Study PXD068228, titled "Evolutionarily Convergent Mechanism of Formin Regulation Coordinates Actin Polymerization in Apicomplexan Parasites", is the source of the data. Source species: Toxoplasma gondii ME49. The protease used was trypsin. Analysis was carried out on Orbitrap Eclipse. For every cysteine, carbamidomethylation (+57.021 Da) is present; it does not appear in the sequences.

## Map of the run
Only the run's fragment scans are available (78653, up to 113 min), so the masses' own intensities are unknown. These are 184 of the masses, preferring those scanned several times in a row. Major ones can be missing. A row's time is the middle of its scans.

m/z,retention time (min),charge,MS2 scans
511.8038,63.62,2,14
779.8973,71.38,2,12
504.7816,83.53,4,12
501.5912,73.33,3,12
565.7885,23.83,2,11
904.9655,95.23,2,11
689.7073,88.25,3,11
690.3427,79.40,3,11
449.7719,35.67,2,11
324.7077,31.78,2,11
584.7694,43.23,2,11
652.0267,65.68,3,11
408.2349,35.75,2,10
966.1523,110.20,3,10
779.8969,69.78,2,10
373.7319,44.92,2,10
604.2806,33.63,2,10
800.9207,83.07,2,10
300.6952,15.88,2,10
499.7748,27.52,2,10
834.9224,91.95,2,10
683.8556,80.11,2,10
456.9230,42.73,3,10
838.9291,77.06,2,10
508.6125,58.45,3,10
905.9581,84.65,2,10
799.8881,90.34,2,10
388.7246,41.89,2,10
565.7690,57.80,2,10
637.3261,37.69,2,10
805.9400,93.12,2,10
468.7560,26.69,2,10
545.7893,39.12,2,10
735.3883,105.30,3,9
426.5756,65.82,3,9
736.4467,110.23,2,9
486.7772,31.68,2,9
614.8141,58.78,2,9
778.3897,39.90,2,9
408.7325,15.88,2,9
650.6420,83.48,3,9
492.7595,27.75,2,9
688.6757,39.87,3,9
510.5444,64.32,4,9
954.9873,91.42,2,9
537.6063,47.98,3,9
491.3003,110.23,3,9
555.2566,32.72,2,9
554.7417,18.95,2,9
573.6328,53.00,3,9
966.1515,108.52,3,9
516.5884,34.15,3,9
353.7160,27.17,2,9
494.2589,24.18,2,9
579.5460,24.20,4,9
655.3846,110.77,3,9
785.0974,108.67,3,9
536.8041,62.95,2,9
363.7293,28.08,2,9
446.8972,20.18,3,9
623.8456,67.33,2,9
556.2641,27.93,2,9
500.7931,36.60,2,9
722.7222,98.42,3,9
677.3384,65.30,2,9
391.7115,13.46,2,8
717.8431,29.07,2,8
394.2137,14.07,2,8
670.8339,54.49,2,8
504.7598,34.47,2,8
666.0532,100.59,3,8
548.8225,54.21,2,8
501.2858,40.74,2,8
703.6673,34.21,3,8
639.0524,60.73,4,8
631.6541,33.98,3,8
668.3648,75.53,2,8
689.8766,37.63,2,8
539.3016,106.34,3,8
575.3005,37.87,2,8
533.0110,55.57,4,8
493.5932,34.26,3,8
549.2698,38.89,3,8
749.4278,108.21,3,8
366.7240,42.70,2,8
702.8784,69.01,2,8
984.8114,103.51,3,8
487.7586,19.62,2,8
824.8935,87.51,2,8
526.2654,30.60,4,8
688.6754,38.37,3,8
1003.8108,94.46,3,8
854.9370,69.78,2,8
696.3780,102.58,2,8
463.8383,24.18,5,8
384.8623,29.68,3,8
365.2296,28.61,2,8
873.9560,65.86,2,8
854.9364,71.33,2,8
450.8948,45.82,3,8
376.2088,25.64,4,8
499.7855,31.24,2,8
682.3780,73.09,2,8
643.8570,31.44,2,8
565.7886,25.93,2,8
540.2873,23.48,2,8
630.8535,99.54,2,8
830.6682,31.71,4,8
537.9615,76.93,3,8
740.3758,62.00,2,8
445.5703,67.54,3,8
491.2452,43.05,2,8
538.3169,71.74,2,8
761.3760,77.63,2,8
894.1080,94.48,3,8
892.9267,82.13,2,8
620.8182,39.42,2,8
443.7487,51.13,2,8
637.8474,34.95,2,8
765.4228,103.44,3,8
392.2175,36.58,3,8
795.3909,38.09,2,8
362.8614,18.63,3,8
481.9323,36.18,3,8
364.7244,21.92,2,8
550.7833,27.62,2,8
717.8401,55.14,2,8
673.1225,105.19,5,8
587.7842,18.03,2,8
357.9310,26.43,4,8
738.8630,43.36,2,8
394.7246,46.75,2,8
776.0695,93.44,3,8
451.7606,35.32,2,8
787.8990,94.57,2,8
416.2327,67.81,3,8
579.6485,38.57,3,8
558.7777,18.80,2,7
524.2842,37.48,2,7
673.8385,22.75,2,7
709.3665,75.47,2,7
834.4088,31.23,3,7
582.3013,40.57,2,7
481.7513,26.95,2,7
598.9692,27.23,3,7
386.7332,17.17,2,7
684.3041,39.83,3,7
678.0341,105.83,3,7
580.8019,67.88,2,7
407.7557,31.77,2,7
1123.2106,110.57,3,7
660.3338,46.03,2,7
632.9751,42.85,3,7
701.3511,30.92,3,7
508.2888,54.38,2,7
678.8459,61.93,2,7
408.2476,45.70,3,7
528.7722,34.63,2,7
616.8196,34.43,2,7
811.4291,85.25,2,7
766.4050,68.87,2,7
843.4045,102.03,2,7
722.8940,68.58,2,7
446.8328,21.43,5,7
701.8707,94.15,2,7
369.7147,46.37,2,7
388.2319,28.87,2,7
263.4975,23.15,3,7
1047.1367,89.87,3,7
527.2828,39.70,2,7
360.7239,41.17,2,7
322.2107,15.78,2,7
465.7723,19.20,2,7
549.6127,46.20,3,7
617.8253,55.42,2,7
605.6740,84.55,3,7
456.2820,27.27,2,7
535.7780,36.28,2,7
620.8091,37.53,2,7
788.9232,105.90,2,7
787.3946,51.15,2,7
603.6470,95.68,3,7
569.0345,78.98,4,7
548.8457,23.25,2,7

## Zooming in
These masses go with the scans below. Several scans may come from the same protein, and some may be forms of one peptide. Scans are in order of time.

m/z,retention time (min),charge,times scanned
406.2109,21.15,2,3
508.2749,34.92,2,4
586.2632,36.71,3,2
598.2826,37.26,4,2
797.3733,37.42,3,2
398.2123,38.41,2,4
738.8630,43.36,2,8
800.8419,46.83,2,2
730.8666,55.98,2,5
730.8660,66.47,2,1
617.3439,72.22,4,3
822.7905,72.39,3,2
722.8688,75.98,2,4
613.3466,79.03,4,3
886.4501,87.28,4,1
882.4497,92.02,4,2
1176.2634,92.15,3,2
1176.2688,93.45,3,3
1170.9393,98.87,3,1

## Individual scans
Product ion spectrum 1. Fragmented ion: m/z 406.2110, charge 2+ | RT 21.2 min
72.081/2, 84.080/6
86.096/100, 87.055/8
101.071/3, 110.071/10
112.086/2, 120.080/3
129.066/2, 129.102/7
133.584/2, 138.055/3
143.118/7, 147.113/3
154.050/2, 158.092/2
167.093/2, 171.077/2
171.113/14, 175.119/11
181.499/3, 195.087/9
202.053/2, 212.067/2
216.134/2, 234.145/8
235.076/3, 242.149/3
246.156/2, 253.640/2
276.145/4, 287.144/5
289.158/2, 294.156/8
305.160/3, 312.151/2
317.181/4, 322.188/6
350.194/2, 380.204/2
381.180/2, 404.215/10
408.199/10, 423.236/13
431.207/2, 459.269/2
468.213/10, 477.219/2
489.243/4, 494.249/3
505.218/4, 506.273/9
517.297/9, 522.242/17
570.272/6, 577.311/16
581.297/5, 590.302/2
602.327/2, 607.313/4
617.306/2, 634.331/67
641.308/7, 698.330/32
Shortlist:
1. LGAM(+15.99)TFR, 99%
Protein: Alveolin domain containing intermediate filament IMC14 (ALV9, A0A125YGR4)
Annotated peaks: 86.096 immonium L/I, 101.071 internal-GA-CO, 112.086 immonium R-NH3, 120.080 immonium F, 129.066 internal-GA, 143.118 a2, 158.092 y1-NH3, 171.113 b2, 175.119 y1, 242.149 b3, 305.160 y2-NH3, 312.151 y5-H2O 2+, 322.188 y2, 423.236 y3, 506.273 y4-CH4SO, 570.272 y4, 577.311 y5-CH4SO, 634.331 y6-CH4SO, 641.308 y5, 698.330 y6
Likely also present: HGVNNLLSM(+15.99)SK/3 at m/z 405.88, with 147.113 y1, 195.087 b2, 234.145 y2, 294.156 b3, 381.180 y3, 408.199 b4, 468.213 y4, 522.242 b5, 581.297 y5

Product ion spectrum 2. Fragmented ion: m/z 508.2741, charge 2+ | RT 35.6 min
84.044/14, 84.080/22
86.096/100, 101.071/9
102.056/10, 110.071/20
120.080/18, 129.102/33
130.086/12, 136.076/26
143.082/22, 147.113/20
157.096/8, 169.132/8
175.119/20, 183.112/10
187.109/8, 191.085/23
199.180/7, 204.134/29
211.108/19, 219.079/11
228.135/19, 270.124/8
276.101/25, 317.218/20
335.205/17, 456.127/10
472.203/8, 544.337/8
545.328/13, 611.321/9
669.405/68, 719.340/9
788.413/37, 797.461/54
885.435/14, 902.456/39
Shortlist:
1. LNNEDILGK, 99%
Protein: Alveolin domain containing intermediate filament IMC14 (ALV9, A0A125YGR4)
Annotated peaks: 84.044 immonium E-H2O, 84.080 immonium K-NH3, 86.096 immonium L/I, 102.056 immonium E, 129.102 y1-H2O, 130.086 y1-NH3, 147.113 y1, 187.109 y2-NH3, 204.134 y2, 211.108 b2-NH3, 228.135 b2, 317.218 y3, 472.203 internal-NEDI, 545.328 y5, 788.413 y7, 885.435 y8-NH3, 902.456 y8

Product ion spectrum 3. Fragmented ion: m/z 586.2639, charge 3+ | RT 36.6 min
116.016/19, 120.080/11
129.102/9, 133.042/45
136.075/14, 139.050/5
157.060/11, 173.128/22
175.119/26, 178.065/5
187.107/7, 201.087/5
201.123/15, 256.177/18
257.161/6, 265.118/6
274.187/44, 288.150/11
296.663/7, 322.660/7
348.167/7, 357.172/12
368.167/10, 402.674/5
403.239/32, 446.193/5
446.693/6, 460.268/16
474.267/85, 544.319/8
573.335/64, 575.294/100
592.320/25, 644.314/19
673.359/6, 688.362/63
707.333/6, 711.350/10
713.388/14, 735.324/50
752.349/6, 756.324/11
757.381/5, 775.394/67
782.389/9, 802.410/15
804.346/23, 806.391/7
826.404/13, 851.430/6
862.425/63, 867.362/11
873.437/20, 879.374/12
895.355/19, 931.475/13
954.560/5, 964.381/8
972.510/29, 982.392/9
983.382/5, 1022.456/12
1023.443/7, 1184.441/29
Shortlist:
1. RVFGDCCSSDVAEVR, 99%
Protein: Alveolin domain containing intermediate filament IMC14 (ALV9, A0A125YGR4)
Annotated peaks: 120.080 b2-NH3 2+, 133.042 immonium C(cam), 175.119 y1, 201.087 internal-AE, 256.177 b2, 257.161 y2-NH3, 274.187 y2, 288.150 b5 2+, 368.167 b6 2+, 460.268 b4, 474.267 y4, 573.335 y5, 575.294 b5, 688.362 y6, 707.333 a6, 735.324 b6, 757.381 y7-H2O, 775.394 y7, 862.425 y8, 867.362 a7, 895.355 b7, 964.381 b8-H2O, 982.392 b8, 1022.456 y9, 1184.441 b10

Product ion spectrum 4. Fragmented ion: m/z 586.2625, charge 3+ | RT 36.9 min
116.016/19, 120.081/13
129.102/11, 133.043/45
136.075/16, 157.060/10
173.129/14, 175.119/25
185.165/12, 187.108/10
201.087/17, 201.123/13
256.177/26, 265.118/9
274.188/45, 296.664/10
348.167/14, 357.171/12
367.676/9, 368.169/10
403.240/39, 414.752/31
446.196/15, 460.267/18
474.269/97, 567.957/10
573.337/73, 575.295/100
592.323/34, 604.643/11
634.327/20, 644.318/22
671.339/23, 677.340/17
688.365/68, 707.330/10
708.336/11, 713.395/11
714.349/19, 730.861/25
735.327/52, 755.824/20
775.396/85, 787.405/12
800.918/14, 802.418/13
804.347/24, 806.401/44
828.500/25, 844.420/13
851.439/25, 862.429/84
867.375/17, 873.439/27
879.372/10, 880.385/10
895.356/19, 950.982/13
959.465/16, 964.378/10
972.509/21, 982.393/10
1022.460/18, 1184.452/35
The same precursor as scan 3 and at about the same time. Recurring here: that scan's y1, y2, y4, y5, y6, y7, y8 and y9.
Shortlist:
1. RVFGDCCSSDVAEVR, 99%
Protein: Alveolin domain containing intermediate filament IMC14 (ALV9, A0A125YGR4)
Annotated peaks: 120.081 b2-NH3 2+, 133.043 immonium C(cam), 175.119 y1, 201.087 internal-AE, 256.177 b2, 274.188 y2, 368.169 b6 2+, 460.267 b4, 474.269 y4, 573.337 y5, 575.295 b5, 671.339 y6-NH3, 688.365 y6, 707.330 a6, 735.327 b6, 775.396 y7, 844.420 y8-H2O, 862.429 y8, 895.356 b7, 964.378 b8-H2O, 982.393 b8, 1022.460 y9, 1184.452 b10

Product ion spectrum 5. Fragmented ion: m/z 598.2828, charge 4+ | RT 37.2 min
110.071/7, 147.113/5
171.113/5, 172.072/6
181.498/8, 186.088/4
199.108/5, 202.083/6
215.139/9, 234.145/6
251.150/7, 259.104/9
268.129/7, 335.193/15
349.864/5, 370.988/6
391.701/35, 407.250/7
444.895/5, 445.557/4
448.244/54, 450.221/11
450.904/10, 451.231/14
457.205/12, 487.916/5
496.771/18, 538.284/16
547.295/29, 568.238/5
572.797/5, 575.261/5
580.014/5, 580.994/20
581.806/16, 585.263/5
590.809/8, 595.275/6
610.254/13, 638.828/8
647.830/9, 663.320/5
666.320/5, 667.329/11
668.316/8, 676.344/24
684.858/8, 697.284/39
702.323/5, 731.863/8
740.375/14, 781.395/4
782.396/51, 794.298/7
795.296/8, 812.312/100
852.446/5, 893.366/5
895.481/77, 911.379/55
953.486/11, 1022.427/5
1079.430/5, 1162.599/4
Shortlist:
1. HLRPYDIPTSNGQVDSCDTSK, 99%
Protein: Alveolin domain containing intermediate filament IMC14 (ALV9, A0A125YGR4)
Annotated peaks: 110.071 immonium H, 147.113 y1, 171.113 internal-PT-CO, 172.072 internal-NG, 186.088 internal-GQ, 199.108 internal-PT, 202.083 internal-SN, 234.145 y2, 251.150 b2, 259.104 internal-SNG, 335.193 y3, 391.701 b6 2+, 407.250 b3, 448.244 b7 2+, 450.221 y4, 451.231 b12 3+, 457.205 internal-PTSNG, 496.771 b8 2+, 538.284 b9-H2O 2+, 547.295 b9 2+, 581.806 b10-H2O 2+, 585.263 internal-PTSNGQ, 590.809 b10 2+, 610.254 y5, 638.828 b11-H2O 2+, 647.830 b11 2+, 676.344 b12 2+, 697.284 y6, 731.863 b13-NH3 2+, 740.375 b13 2+, 781.395 b14-NH3 2+, 782.396 b6, 794.298 y7-H2O, 812.312 y7, 893.366 y8-H2O, 895.481 b7, 911.379 y8, 1079.430 y10-NH3, 1162.599 b10-H2O

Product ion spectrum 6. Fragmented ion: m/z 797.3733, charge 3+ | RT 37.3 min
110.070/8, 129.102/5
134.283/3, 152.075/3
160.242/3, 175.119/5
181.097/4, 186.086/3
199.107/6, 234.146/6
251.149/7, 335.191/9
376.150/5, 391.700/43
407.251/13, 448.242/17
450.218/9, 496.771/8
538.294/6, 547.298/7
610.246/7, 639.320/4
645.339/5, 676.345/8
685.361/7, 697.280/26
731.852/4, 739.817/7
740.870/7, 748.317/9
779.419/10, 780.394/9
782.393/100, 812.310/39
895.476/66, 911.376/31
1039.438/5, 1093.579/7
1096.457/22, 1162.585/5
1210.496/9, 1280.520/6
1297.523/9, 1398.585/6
Same neutral mass as scan 5, in a different charge state and at about the same time. Recurring here: that scan's b12 2+, y2, y3, y4, y5, y6, y7 and y8.
Shortlist:
1. HLRPYDIPTSNGQVDSCDTSK, 99%
Protein: Alveolin domain containing intermediate filament IMC14 (ALV9, A0A125YGR4)
Annotated peaks: 110.070 immonium H, 129.102 y1-H2O, 181.097 internal-PT-H2O, 186.086 internal-GQ, 199.107 internal-PT, 234.146 y2, 251.149 b2, 335.191 y3, 376.150 internal-PYD, 391.700 b6 2+, 407.251 b3, 448.242 b7 2+, 450.218 y4, 496.771 b8 2+, 538.294 b9-H2O 2+, 547.298 b9 2+, 610.246 y5, 639.320 b11-NH3 2+, 676.345 b12 2+, 697.280 y6, 731.852 b13-NH3 2+, 748.317 y14 2+, 782.393 b6, 812.310 y7, 895.476 b7, 911.376 y8, 1039.438 y9, 1093.579 b9, 1096.457 y10, 1162.585 b10-H2O, 1210.496 y11, 1280.520 y12-NH3, 1297.523 y12, 1398.585 y13

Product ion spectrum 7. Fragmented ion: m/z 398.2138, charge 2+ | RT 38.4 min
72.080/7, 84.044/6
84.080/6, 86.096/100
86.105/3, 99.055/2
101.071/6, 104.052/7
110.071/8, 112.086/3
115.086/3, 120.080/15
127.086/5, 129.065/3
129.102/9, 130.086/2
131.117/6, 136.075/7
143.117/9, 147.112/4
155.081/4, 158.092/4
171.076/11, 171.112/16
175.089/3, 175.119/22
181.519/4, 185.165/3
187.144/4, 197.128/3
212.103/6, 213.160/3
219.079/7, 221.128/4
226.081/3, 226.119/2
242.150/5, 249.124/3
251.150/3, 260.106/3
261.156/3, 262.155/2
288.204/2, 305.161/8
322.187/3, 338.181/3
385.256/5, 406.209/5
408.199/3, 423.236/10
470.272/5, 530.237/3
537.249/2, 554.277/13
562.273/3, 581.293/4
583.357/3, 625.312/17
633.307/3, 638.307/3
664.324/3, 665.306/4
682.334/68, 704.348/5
Compared with scan 1, the neutral mass is about 15.99 Da lighter. Recurring here: scan 1's b2, b3, y1, y2 and y3. Moved by the same mass: scan 1's y4 to 554.277, y5 to 625.312, y6 to 682.334.
Shortlist:
1. LGAMTFR, 99%
Protein: Alveolin domain containing intermediate filament IMC14 (ALV9, A0A125YGR4)
Annotated peaks: 86.096 immonium L/I, 101.071 internal-GA-CO, 104.052 immonium M, 112.086 immonium R-NH3, 120.080 immonium F, 129.065 internal-GA, 143.117 a2, 158.092 y1-NH3, 171.112 b2, 175.119 y1, 221.128 internal-TF-CO, 242.150 b3, 249.124 internal-TF, 260.106 internal-GAM, 305.161 y2-NH3, 322.187 y2, 406.209 y3-NH3, 423.236 y3, 537.249 y4-NH3, 554.277 y4, 625.312 y5, 664.324 y6-H2O, 665.306 y6-NH3, 682.334 y6

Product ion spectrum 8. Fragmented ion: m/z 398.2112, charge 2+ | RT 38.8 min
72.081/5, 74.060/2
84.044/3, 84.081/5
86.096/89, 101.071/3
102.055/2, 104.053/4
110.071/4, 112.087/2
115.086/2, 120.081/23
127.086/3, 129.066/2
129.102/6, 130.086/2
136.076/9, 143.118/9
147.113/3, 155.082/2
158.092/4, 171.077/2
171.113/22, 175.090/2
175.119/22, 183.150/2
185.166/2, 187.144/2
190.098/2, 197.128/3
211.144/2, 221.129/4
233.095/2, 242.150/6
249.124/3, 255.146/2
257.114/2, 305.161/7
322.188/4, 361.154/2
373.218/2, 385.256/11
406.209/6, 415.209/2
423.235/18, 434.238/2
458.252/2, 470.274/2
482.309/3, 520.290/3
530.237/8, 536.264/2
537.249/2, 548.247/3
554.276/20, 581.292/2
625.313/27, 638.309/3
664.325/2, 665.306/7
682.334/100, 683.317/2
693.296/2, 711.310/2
The same precursor as scan 7 and at about the same time. Recurring here: that scan's b2, b3, y1, y2, y3, y4, y5 and y6.
Shortlist:
1. LGAMTFR, 99%
Protein: Alveolin domain containing intermediate filament IMC14 (ALV9, A0A125YGR4)
Annotated peaks: 74.060 immonium T, 86.096 immonium L/I, 101.071 internal-GA-CO, 104.053 immonium M, 112.087 immonium R-NH3, 120.081 immonium F, 129.066 internal-GA, 143.118 a2, 158.092 y1-NH3, 171.113 b2, 175.119 y1, 221.129 internal-TF-CO, 233.095 internal-MT, 242.150 b3, 249.124 internal-TF, 305.161 y2-NH3, 322.188 y2, 361.154 internal-GAMT, 406.209 y3-NH3, 423.235 y3, 536.264 y4-H2O, 537.249 y4-NH3, 554.276 y4, 625.313 y5, 664.325 y6-H2O, 665.306 y6-NH3, 682.334 y6

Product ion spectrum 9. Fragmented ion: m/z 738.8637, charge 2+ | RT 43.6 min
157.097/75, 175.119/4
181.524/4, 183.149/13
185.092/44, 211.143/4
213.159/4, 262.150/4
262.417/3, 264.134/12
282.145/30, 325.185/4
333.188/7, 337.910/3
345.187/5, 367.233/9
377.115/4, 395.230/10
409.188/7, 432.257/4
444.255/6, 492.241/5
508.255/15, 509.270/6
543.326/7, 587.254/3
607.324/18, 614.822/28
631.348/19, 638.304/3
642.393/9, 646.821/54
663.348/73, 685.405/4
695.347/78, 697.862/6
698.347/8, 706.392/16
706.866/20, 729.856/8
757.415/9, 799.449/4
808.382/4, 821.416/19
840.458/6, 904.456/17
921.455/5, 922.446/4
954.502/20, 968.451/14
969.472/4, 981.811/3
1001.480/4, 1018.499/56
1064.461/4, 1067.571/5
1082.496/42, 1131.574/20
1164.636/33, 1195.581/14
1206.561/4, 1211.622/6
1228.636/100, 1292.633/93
Shortlist:
1. SPPINM(+15.99)DVVVM(+15.99)SR, 99%
Protein: Alveolin domain containing intermediate filament IMC14 (ALV9, A0A125YGR4)
Annotated peaks: 157.097 a2, 175.119 y1, 183.149 internal-PI-CO, 185.092 b2, 211.143 internal-PI, 262.150 y2, 264.134 b3-H2O, 282.145 b3, 325.185 internal-PIN, 345.187 y6-NH3 2+, 367.233 a4, 377.115 internal-NM(+15.99)D, 395.230 b4, 409.188 y3, 444.255 y4-CH4SO, 492.241 b5-NH3, 508.255 y4, 509.270 b5, 543.326 y5-CH4SO, 607.324 y5, 614.822 y11-CH4SO 2+, 642.393 y6-CH4SO, 646.821 y11 2+, 663.348 y12-CH4SO 2+, 695.347 y12 2+, 706.392 y6, 706.866 p-CH4SO 2+, 729.856 p-H2O 2+, 821.416 y7, 904.456 y8-CH4SO, 968.451 y8, 969.472 b9, 1018.499 y9-CH4SO, 1082.496 y9, 1195.581 y10, 1228.636 y11-CH4SO, 1292.633 y11

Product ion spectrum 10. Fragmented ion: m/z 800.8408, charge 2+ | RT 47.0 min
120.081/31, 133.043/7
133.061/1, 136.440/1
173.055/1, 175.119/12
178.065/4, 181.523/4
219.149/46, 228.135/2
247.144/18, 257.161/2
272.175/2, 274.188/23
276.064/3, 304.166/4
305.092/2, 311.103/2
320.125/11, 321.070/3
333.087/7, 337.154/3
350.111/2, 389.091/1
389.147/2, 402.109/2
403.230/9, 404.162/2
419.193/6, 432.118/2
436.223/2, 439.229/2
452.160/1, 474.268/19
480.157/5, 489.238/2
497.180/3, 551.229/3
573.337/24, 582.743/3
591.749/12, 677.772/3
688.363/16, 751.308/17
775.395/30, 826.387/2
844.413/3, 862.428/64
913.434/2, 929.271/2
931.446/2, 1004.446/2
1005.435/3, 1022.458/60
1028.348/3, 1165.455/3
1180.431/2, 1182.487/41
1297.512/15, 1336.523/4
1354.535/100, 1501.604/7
Compared with scan 4, this peptide measures about 156.10 Da lighter. Shared peaks include scan 4's y1, y2, y4, y5, y6, y7, y8 and y9. Shifted by that mass: that scan's b4 to 304.166 (b3 here), b5 to 419.193 (b4 here), b10 to 1028.348 (b9 here).
Shortlist:
1. VFGDCCSSDVAEVR, 99%
Protein: Alveolin domain containing intermediate filament IMC14 (ALV9, A0A125YGR4)
Annotated peaks: 120.081 immonium F, 133.043 immonium C(cam), 173.055 internal-GD, 175.119 y1, 219.149 a2, 247.144 b2, 257.161 y2-NH3, 274.188 y2, 276.064 internal-DC, 304.166 b3, 320.125 internal-FGD, 321.070 internal-CC, 333.087 internal-GDC, 403.230 y3, 419.193 b4, 474.268 y4, 480.157 internal-FGDC, 573.337 y5, 582.743 y10-H2O 2+, 591.749 y10 2+, 677.772 y12 2+, 688.363 y6, 751.308 y13 2+, 775.395 y7, 844.413 y8-H2O, 862.428 y8, 1004.446 y9-H2O, 1005.435 y9-NH3, 1022.458 y9, 1028.348 b9, 1165.455 y10-NH3, 1180.431 b11-H2O, 1182.487 y10, 1297.512 y11, 1336.523 y12-H2O, 1354.535 y12, 1501.604 y13

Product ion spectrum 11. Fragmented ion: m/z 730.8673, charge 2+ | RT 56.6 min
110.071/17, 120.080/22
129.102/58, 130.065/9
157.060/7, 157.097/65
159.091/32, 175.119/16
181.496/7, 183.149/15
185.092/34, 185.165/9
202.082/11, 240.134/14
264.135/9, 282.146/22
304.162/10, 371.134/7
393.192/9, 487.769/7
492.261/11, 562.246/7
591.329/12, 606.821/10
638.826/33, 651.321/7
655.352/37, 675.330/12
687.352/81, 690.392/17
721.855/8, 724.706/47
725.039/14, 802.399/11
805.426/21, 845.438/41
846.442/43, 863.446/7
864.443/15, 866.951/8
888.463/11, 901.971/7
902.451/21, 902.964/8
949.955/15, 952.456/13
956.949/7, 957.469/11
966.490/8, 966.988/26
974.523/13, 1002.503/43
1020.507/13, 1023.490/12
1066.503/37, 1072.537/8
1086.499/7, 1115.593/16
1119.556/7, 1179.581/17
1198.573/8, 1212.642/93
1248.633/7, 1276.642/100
Against scan 9, the neutral mass is about 15.99 Da lighter. Recurring here: that scan's b2, b3 and y1. Moved by the same mass: scan 9's y3 to 393.192, y4 to 492.261, y5 to 591.329, y6 to 690.392, y7 to 805.426.
Shortlist:
1. SPPINM(+15.99)DVVVMSR, 99%
Protein: Alveolin domain containing intermediate filament IMC14 (ALV9, A0A125YGR4)
Annotated peaks: 157.097 a2, 175.119 y1, 185.092 b2, 264.135 b3-H2O, 282.146 b3, 393.192 y3, 492.261 y4, 591.329 y5, 606.821 y11-CH4SO 2+, 638.826 y11 2+, 655.352 y12-CH4SO 2+, 687.352 y12 2+, 690.392 y6, 721.855 p-H2O 2+, 805.426 y7, 888.463 y8-CH4SO, 952.456 y8, 1002.503 y9-CH4SO, 1066.503 y9, 1115.593 y10-CH4SO, 1179.581 y10, 1212.642 y11-CH4SO, 1276.642 y11

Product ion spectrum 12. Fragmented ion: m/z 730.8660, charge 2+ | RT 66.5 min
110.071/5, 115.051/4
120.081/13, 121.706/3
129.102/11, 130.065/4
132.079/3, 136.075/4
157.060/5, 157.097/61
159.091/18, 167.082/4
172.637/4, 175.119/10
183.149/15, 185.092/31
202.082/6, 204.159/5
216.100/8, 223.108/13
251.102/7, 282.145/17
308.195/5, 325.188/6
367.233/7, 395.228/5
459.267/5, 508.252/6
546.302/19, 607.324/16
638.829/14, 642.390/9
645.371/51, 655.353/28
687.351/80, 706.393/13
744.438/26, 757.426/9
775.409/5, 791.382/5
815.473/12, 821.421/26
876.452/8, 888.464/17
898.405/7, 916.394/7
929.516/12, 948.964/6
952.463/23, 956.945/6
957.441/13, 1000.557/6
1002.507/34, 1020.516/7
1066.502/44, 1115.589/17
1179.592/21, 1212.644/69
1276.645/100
Same precursor as scan 11, but 10 min later. A modification may sit on another residue here, which would move the fragments between the two sites. Shared peaks include scan 11's b3, y1, y8, y9, y10, y11, y11 2+ and y12 2+.
Shortlist:
1. SPPINMDVVVM(+15.99)SR, 99%
Protein: Alveolin domain containing intermediate filament IMC14 (ALV9, A0A125YGR4)
Annotated peaks: 157.097 a2, 167.082 b2-H2O, 175.119 y1, 185.092 b2, 282.145 b3, 308.195 internal-PPI, 325.188 internal-PIN, 367.233 a4, 395.228 b4, 508.252 y4, 607.324 y5, 638.829 y11 2+, 642.390 y6-CH4SO, 655.353 y12-CH4SO 2+, 687.351 y12 2+, 706.393 y6, 757.426 y7-CH4SO, 821.421 y7, 888.464 y8-CH4SO, 952.463 y8, 1002.507 y9-CH4SO, 1066.502 y9, 1115.589 y10-CH4SO, 1179.592 y10, 1212.644 y11-CH4SO, 1276.645 y11

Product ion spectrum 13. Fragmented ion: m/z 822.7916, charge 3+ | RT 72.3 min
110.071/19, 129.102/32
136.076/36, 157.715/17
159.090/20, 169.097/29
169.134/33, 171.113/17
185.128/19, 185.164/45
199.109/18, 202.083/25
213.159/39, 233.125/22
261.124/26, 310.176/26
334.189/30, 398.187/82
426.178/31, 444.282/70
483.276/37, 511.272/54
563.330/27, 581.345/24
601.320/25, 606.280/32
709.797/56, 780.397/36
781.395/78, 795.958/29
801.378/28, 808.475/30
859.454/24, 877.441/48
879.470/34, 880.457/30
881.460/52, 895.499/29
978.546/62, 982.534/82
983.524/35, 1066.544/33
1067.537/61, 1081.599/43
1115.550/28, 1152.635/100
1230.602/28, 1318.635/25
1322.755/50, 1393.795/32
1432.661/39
Shortlist:
1. LM(+15.99)HLPAPTPVAGLAVSSVQHPSLK, 99%
Protein: Alveolin domain containing intermediate filament IMC14 (ALV9, A0A125YGR4)
Annotated peaks: 110.071 immonium H, 129.102 y1-H2O, 169.097 internal-PA, 171.113 internal-VA, 185.128 internal-LA, 199.109 internal-PT, 261.124 b2, 334.189 b3-CH4SO, 398.187 b3, 444.282 y4, 483.276 a4, 511.272 b4, 563.330 y5-H2O, 581.345 y5, 601.320 b12 2+, 808.475 y7, 859.454 b8-H2O, 879.470 b18 2+, 895.499 y8, 978.546 y20 2+, 982.534 y9, 1081.599 y10, 1152.635 y11, 1322.755 y13, 1393.795 y14

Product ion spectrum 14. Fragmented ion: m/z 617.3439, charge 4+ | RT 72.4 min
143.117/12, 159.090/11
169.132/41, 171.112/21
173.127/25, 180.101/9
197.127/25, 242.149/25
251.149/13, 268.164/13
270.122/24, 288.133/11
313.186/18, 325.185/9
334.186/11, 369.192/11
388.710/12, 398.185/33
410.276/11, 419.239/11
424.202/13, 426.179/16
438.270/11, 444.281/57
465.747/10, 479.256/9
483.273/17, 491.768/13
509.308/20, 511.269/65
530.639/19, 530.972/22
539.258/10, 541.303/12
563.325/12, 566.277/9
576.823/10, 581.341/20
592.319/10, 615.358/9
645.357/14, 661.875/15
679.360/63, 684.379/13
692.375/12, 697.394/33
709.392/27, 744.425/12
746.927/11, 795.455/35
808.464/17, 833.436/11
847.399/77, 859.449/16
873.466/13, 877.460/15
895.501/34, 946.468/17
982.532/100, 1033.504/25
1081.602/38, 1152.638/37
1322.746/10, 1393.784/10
Same neutral mass as scan 13, in a different charge state and at about the same time. The peaks in common include that scan's y5, y7, y8, y9, y10, y11, y13 and y14.
Shortlist:
1. LM(+15.99)HLPAPTPVAGLAVSSVQHPSLK, 99%
Protein: Alveolin domain containing intermediate filament IMC14 (ALV9, A0A125YGR4)
Annotated peaks: 143.117 internal-VA-CO, 171.112 internal-VA, 197.127 b2-CH4SO, 242.149 internal-AGL, 251.149 internal-HL, 268.164 internal-PVA, 313.186 internal-AGLA, 325.185 internal-PVAG, 334.186 b3-CH4SO, 388.710 b7 2+, 398.185 b3, 419.239 internal-HLPA, 438.270 internal-PVAGL, 444.281 y4, 483.273 a4, 491.768 y9 2+, 509.308 internal-PVAGLA, 511.269 b4, 530.639 y16 3+, 530.972 y16 3+ 13C, 541.303 y10 2+, 563.325 y5-H2O, 576.823 y11 2+, 581.341 y5, 592.319 b12-H2O 2+, 615.358 b6-CH4SO, 661.875 y13 2+, 679.360 b6, 684.379 b14-H2O 2+, 692.375 y6-NH3, 697.394 y14 2+, 709.392 y6, 746.927 y15 2+, 795.455 y16 2+, 808.464 y7, 859.449 b8-H2O, 877.460 b8, 895.501 y8, 982.532 y9, 1081.602 y10, 1152.638 y11, 1322.746 y13, 1393.784 y14

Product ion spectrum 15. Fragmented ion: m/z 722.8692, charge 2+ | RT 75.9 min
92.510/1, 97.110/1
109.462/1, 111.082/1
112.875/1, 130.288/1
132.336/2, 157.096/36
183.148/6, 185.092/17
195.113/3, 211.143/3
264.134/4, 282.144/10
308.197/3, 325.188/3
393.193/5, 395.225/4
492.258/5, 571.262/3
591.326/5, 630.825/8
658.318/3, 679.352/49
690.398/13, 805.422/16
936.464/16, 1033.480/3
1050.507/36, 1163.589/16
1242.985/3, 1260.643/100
Relative to scan 12, the neutral mass is about 15.99 Da lighter. The peaks in common include that scan's b2, b3 and b4. Shifted by that mass: that scan's y4 to 492.258, y5 to 591.326, y6 to 690.398, y7 to 805.422, y8 to 936.464.
Shortlist:
1. SPPINMDVVVMSR, 99%
Protein: Alveolin domain containing intermediate filament IMC14 (ALV9, A0A125YGR4)
Annotated peaks: 157.096 a2, 183.148 internal-PI-CO, 185.092 b2, 195.113 internal-PP, 211.143 internal-PI, 264.134 b3-H2O, 282.144 b3, 308.197 internal-PPI, 325.188 internal-PIN, 393.193 y3, 395.225 b4, 492.258 y4, 591.326 y5, 630.825 y11 2+, 679.352 y12 2+, 690.398 y6, 805.422 y7, 936.464 y8, 1033.480 y9-NH3, 1050.507 y9, 1163.589 y10, 1260.643 y11

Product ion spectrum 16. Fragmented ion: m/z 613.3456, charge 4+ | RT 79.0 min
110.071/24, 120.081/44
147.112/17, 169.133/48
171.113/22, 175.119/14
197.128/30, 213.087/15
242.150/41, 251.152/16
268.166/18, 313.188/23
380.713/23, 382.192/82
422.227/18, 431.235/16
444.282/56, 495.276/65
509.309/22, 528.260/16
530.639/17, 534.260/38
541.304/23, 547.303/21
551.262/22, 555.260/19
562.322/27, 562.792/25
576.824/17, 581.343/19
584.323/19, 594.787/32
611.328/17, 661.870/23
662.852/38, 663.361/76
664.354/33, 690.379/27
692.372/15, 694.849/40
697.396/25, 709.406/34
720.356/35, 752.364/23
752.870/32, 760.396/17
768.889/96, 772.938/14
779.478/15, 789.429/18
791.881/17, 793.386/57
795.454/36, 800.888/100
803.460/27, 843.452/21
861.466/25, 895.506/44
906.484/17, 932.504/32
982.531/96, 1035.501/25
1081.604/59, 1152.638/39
Compared with scan 14, this peptide measures about 15.99 Da lighter. Recurring here: that scan's y10, y10 2+, y11, y11 2+, y13 2+, y14 2+, y16 2+ and y16 3+. Moved by the same mass, divided by the ion's charge: that scan's b3 to 382.192, b4 to 495.276, b6 to 663.361, b7 2+ to 380.713, b8 to 861.466.
Shortlist:
1. LMHLPAPTPVAGLAVSSVQHPSLK, 99%
Protein: Alveolin domain containing intermediate filament IMC14 (ALV9, A0A125YGR4)
Annotated peaks: 110.071 immonium H, 147.112 y1, 169.133 internal-PV-CO, 171.113 internal-VA, 197.128 internal-PV, 242.150 internal-AGL, 251.152 internal-HL, 268.166 internal-PVA, 313.188 internal-AGLA, 380.713 b7 2+, 382.192 b3, 422.227 b8-H2O 2+, 431.235 b8 2+, 444.282 y4, 495.276 b4, 509.309 internal-PVAGLA, 530.639 y16 3+, 541.304 y10 2+, 576.824 y11 2+, 581.343 y5, 584.323 b12-H2O 2+, 661.870 y13 2+, 663.361 b6, 692.372 y6-NH3, 697.396 y14 2+, 709.406 y6, 795.454 y16 2+, 843.452 b8-H2O, 861.466 b8, 895.506 y8, 982.531 y9, 1081.604 y10, 1152.638 y11

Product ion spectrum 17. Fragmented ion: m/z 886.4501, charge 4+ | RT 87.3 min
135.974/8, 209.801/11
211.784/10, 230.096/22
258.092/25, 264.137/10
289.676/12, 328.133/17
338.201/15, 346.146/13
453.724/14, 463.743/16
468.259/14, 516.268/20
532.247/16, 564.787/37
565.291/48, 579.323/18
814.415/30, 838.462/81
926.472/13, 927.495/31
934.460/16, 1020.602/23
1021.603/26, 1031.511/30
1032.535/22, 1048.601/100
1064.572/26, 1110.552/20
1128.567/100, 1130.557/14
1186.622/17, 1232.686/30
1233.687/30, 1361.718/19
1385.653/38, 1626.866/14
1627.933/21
Shortlist:
1. RPQPVPYPLPSPPSLPTM(+15.99)VSPCPPPEAM(+15.99)IETK, 90%
Protein: Alveolin domain containing intermediate filament IMC14 (ALV9, A0A125YGR4)
Annotated peaks: 230.096 internal-PC-CO, 258.092 internal-PC, 289.676 b5 2+, 328.133 internal-PTM(+15.99)-H2O, 338.201 b6 2+, 346.146 internal-PTM(+15.99), 468.259 b8 2+, 532.247 internal-PTM(+15.99)VS, 564.787 y10 2+, 565.291 y10 2+ 13C, 838.462 b7, 934.460 y8, 1020.602 a9, 1021.603 a9 13C, 1031.511 y9, 1048.601 b9, 1064.572 y10-CH4SO, 1110.552 y10-H2O, 1128.567 y10, 1232.686 b11, 1233.687 b11 13C, 1385.653 y12

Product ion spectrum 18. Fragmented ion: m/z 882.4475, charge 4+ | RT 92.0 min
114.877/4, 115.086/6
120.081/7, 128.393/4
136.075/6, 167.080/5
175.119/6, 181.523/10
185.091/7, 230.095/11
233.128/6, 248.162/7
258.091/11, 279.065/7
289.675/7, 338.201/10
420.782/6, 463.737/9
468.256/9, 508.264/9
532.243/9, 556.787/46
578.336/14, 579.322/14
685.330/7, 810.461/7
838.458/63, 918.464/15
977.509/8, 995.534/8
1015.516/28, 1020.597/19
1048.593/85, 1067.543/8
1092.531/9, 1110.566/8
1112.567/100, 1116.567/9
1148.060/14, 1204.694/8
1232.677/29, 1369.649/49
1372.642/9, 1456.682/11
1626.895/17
Against scan 17, this peptide measures about 16.01 Da lighter. The peaks in common include that scan's b5 2+, b6 2+, b7, b8 2+, b9 and b11. Shifted by that mass, divided by the ion's charge: that scan's y8 to 918.464, y9 to 1015.516, y10 to 1112.567, y10 2+ to 556.787, y12 to 1369.649.
Shortlist:
1. RPQPVPYPLPSPPSLPTM(+15.99)VSPCPPPEAMIETK, 90%
Protein: Alveolin domain containing intermediate filament IMC14 (ALV9, A0A125YGR4)
Annotated peaks: 136.075 immonium Y, 167.080 internal-PS-H2O, 185.091 internal-PS, 230.095 internal-PC-CO, 248.162 y2, 258.091 internal-PC, 289.675 b5 2+, 338.201 b6 2+, 468.256 b8 2+, 508.264 y9 2+, 532.243 internal-PTM(+15.99)VS, 556.787 y10 2+, 578.336 b5, 685.330 y12 2+, 810.461 a7, 838.458 b7, 918.464 y8, 977.509 b18-H2O 2+, 1015.516 y9, 1020.597 a9, 1048.593 b9, 1112.567 y10, 1148.060 y21 2+, 1232.677 b11, 1369.649 y12, 1456.682 y13, 1626.895 b15

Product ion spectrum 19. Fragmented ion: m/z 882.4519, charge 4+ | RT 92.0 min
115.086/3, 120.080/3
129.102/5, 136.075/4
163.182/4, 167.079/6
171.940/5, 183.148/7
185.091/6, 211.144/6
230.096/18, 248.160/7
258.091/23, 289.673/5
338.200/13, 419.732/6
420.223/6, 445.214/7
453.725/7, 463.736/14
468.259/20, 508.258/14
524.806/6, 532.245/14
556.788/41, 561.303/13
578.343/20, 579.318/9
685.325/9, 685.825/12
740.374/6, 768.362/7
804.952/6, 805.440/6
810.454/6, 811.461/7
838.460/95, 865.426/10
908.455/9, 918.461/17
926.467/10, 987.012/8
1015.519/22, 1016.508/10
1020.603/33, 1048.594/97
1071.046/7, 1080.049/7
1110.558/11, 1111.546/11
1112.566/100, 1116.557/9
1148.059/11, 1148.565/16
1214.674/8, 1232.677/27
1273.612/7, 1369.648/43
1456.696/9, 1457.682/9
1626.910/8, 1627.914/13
The same precursor as scan 18 and at about the same time. Recurring here: that scan's y9, y9 2+, y10, y10 2+, y12, y12 2+, y13 and y21 2+.
Shortlist:
1. RPQPVPYPLPSPPSLPTM(+15.99)VSPCPPPEAMIETK, 90%
Protein: Alveolin domain containing intermediate filament IMC14 (ALV9, A0A125YGR4)
Annotated peaks: 129.102 y1-H2O, 136.075 immonium Y, 183.148 internal-PL-CO, 185.091 internal-PS, 211.144 internal-PL, 230.096 internal-PC-CO, 248.160 y2, 258.091 internal-PC, 289.673 b5 2+, 338.200 b6 2+, 419.732 b7 2+, 445.214 internal-PTM(+15.99)V, 468.259 b8 2+, 508.258 y9 2+, 524.806 b9 2+, 532.245 internal-PTM(+15.99)VS, 556.788 y10 2+, 578.343 b5, 579.318 internal-PSPPSL, 685.325 y12 2+, 685.825 y12 2+ 13C, 804.952 b15-H2O 2+, 805.440 b15-NH3 2+, 838.460 b7, 918.461 y8, 1015.519 y9, 1020.603 a9, 1048.594 b9, 1071.046 b20-NH3 2+, 1112.566 y10, 1148.059 y21 2+, 1148.565 y21 2+ 13C, 1214.674 b11-H2O, 1232.677 b11, 1369.648 y12, 1456.696 y13, 1626.910 b15, 1627.914 b15 13C

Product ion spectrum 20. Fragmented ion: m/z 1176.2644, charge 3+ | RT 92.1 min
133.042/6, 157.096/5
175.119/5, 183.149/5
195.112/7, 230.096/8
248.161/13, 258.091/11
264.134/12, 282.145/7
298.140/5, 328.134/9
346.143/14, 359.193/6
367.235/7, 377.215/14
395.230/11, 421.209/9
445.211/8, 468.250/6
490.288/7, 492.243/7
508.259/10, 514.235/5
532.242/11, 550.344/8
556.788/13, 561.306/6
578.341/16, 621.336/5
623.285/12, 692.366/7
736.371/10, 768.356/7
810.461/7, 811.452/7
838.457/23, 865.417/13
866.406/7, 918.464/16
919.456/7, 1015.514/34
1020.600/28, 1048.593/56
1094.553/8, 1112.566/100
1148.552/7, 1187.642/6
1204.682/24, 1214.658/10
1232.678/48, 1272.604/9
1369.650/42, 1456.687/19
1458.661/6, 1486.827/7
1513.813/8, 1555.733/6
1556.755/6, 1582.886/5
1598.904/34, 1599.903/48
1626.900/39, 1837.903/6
The same neutral mass as scan 19, at another charge and at about the same time. The peaks in common include that scan's y2, y8, y9, y9 2+, y10, y10 2+, y12 and y13.
Shortlist:
1. RPQPVPYPLPSPPSLPTM(+15.99)VSPCPPPEAMIETK, 99%
Protein: Alveolin domain containing intermediate filament IMC14 (ALV9, A0A125YGR4)
Annotated peaks: 133.042 immonium C(cam), 195.112 internal-PP, 230.096 internal-PC-CO, 248.161 y2, 258.091 internal-PC, 264.134 internal-PSP-H2O, 282.145 internal-PSP, 298.140 internal-PEA, 328.134 internal-PTM(+15.99)-H2O, 346.143 internal-PTM(+15.99), 359.193 y3-H2O, 395.230 internal-PLPS, 421.209 internal-PPPE, 445.211 internal-PTM(+15.99)V, 490.288 y4, 492.243 internal-PPPEA, 508.259 y9 2+, 532.242 internal-PTM(+15.99)VS, 550.344 a5, 556.788 y10 2+, 578.341 b5, 623.285 internal-PPPEAM, 692.366 y6, 810.461 a7, 838.457 b7, 918.464 y8, 1015.514 y9, 1020.600 a9, 1048.593 b9, 1094.553 y10-H2O, 1112.566 y10, 1204.682 a11, 1214.658 b11-H2O, 1232.678 b11, 1272.604 y11, 1369.650 y12, 1456.687 y13, 1513.813 b14, 1598.904 a15, 1599.903 a15 13C, 1626.900 b15

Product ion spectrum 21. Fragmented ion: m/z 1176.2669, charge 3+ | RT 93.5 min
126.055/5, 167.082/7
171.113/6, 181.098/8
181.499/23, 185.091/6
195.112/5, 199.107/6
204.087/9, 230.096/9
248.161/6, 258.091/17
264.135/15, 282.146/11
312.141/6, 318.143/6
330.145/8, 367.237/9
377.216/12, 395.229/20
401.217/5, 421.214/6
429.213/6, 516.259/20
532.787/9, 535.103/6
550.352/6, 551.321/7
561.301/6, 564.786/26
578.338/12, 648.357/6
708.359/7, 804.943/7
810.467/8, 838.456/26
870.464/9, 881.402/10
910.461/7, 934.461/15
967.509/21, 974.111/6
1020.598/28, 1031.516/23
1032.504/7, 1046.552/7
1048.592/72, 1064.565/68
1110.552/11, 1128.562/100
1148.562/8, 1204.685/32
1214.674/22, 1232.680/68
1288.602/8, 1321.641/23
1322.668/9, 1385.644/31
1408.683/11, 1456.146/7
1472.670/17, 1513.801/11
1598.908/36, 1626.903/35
Same neutral mass as scan 19, at another charge. A modification may sit on another residue here, which would move the fragments between the two sites. Recurring here: that scan's b5, b7, b9, b11, b15 and y2.
Shortlist:
1. RPQPVPYPLPSPPSLPTMVSPCPPPEAM(+15.99)IETK, 90%
Protein: Alveolin domain containing intermediate filament IMC14 (ALV9, A0A125YGR4)
Annotated peaks: 167.082 internal-PS-H2O, 171.113 internal-PT-CO, 181.098 internal-PT-H2O, 185.091 internal-PS, 195.112 internal-PP, 199.107 internal-PT, 230.096 internal-PC-CO, 248.161 y2, 258.091 internal-PC, 264.135 internal-PSP-H2O, 282.146 internal-PSP, 395.229 internal-PLPS, 516.259 y9 2+, 532.787 y10-CH4SO 2+, 564.786 y10 2+, 578.338 b5, 708.359 y6, 804.943 b15-H2O 2+, 810.467 a7, 838.456 b7, 934.461 y8, 967.509 y9-CH4SO, 1020.598 a9, 1031.516 y9, 1048.592 b9, 1064.565 y10-CH4SO, 1110.552 y10-H2O, 1128.562 y10, 1204.685 a11, 1214.674 b11-H2O, 1232.680 b11, 1288.602 y11, 1321.641 y12-CH4SO, 1385.644 y12, 1408.683 y13-CH4SO, 1472.670 y13, 1513.801 b14, 1598.908 a15, 1626.903 b15

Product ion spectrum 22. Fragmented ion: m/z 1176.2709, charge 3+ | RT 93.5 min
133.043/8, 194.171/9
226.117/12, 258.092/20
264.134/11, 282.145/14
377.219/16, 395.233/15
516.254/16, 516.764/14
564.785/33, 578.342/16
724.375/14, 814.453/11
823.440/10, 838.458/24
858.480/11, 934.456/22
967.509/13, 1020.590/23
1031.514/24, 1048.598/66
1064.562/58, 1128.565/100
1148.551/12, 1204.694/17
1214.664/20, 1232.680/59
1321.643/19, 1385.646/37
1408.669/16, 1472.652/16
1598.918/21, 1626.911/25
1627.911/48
The same precursor as scan 21 and at about the same time. Shared peaks include that scan's b11, b15, y8, y9, y9 2+, y10, y10 2+ and y12.
Shortlist:
1. RPQPVPYPLPSPPSLPTMVSPCPPPEAM(+15.99)IETK, 90%
Protein: Alveolin domain containing intermediate filament IMC14 (ALV9, A0A125YGR4)
Annotated peaks: 133.043 immonium C(cam), 258.092 internal-PC, 264.134 internal-PSP-H2O, 282.145 internal-PSP, 395.233 internal-PLPS, 516.254 y9 2+, 564.785 y10 2+, 578.342 b5, 838.458 b7, 934.456 y8, 967.509 y9-CH4SO, 1031.514 y9, 1048.598 b9, 1064.562 y10-CH4SO, 1128.565 y10, 1214.664 b11-H2O, 1232.680 b11, 1321.643 y12-CH4SO, 1385.646 y12, 1598.918 a15, 1626.911 b15, 1627.911 b15 13C

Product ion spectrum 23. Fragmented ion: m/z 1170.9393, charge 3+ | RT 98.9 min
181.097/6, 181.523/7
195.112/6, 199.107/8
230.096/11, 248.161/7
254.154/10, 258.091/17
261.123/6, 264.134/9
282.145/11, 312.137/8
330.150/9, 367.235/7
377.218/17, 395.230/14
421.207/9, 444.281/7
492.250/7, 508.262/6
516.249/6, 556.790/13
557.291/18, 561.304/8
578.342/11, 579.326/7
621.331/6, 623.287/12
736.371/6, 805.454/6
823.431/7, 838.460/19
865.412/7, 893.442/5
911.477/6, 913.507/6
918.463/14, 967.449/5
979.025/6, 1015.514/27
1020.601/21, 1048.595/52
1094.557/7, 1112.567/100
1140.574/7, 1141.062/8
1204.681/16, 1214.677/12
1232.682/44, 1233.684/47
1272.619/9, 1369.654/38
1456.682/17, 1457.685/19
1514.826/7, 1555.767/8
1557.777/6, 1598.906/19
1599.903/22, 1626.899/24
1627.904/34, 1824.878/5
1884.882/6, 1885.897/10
Against scan 18, this peptide measures about 15.96 Da lighter. The peaks in common include that scan's y2, y8, y9, y9 2+, y10, y10 2+, y12 and y13.
Shortlist:
1. RPQPVPYPLPSPPSLPTMVSPCPPPEAMIETK, 90%
Protein: Alveolin domain containing intermediate filament IMC14 (ALV9, A0A125YGR4)
Annotated peaks: 181.097 internal-PT-H2O, 195.112 internal-PP, 199.107 internal-PT, 230.096 internal-PC-CO, 248.161 y2, 258.091 internal-PC, 261.123 internal-PY, 264.134 internal-PSP-H2O, 282.145 internal-PSP, 312.137 internal-PTM-H2O, 330.150 internal-PTM, 395.230 internal-PLPS, 421.207 internal-PPPE, 492.250 internal-PPPEA, 508.262 y9 2+, 516.249 internal-PTMVS, 556.790 y10 2+, 557.291 y10 2+ 13C, 578.342 b5, 621.331 y5, 623.287 internal-PPPEAM, 838.460 b7, 918.463 y8, 1015.514 y9, 1020.601 a9, 1048.595 b9, 1094.557 y10-H2O, 1112.567 y10, 1204.681 a11, 1214.677 b11-H2O, 1232.682 b11, 1233.684 b11 13C, 1369.654 y12, 1456.682 y13, 1457.685 y13 13C, 1555.767 y14, 1598.906 a15, 1599.903 a15 13C, 1626.899 b15, 1627.904 b15 13C, 1884.882 y17, 1885.897 y17 13C

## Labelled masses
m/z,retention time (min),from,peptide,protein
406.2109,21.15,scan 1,LGAM(+15.99)TFR,ALV9
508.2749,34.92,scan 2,LNNEDILGK,ALV9
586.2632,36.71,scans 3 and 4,RVFGDCCSSDVAEVR,ALV9
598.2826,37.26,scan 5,HLRPYDIPTSNGQVDSCDTSK,ALV9
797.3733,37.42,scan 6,HLRPYDIPTSNGQVDSCDTSK,ALV9
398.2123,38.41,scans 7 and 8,LGAMTFR,ALV9
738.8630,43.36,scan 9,SPPINM(+15.99)DVVVM(+15.99)SR,ALV9
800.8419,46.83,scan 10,VFGDCCSSDVAEVR,ALV9
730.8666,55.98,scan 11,SPPINM(+15.99)DVVVMSR,ALV9
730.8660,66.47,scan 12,SPPINMDVVVM(+15.99)SR,ALV9
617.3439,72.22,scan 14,LM(+15.99)HLPAPTPVAGLAVSSVQHPSLK,ALV9
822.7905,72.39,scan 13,LM(+15.99)HLPAPTPVAGLAVSSVQHPSLK,ALV9
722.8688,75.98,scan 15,SPPINMDVVVMSR,ALV9
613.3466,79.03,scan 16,LMHLPAPTPVAGLAVSSVQHPSLK,ALV9
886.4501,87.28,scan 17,RPQPVPYPLPSPPSLPTM(+15.99)VSPCPPPEAM(+15.99)IETK,ALV9
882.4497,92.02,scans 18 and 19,RPQPVPYPLPSPPSLPTM(+15.99)VSPCPPPEAMIETK,ALV9
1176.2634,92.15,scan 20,RPQPVPYPLPSPPSLPTM(+15.99)VSPCPPPEAMIETK,ALV9
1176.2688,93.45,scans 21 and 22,RPQPVPYPLPSPPSLPTMVSPCPPPEAM(+15.99)IETK,ALV9
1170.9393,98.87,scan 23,RPQPVPYPLPSPPSLPTMVSPCPPPEAMIETK,ALV9

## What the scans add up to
- Scans 1, 2, 3, 4, 5, 6, 7, 8, 9, 10, 11, 12, 13, 14, 15, 16, 17, 18, 19, 20, 21, 22 and 23: 8 peptides of Alveolin domain containing intermediate filament IMC14 (ALV9, A0A125YGR4). These scans cover residues 294-306, 315-329, 333-395 and 400-429 of its 733 residues.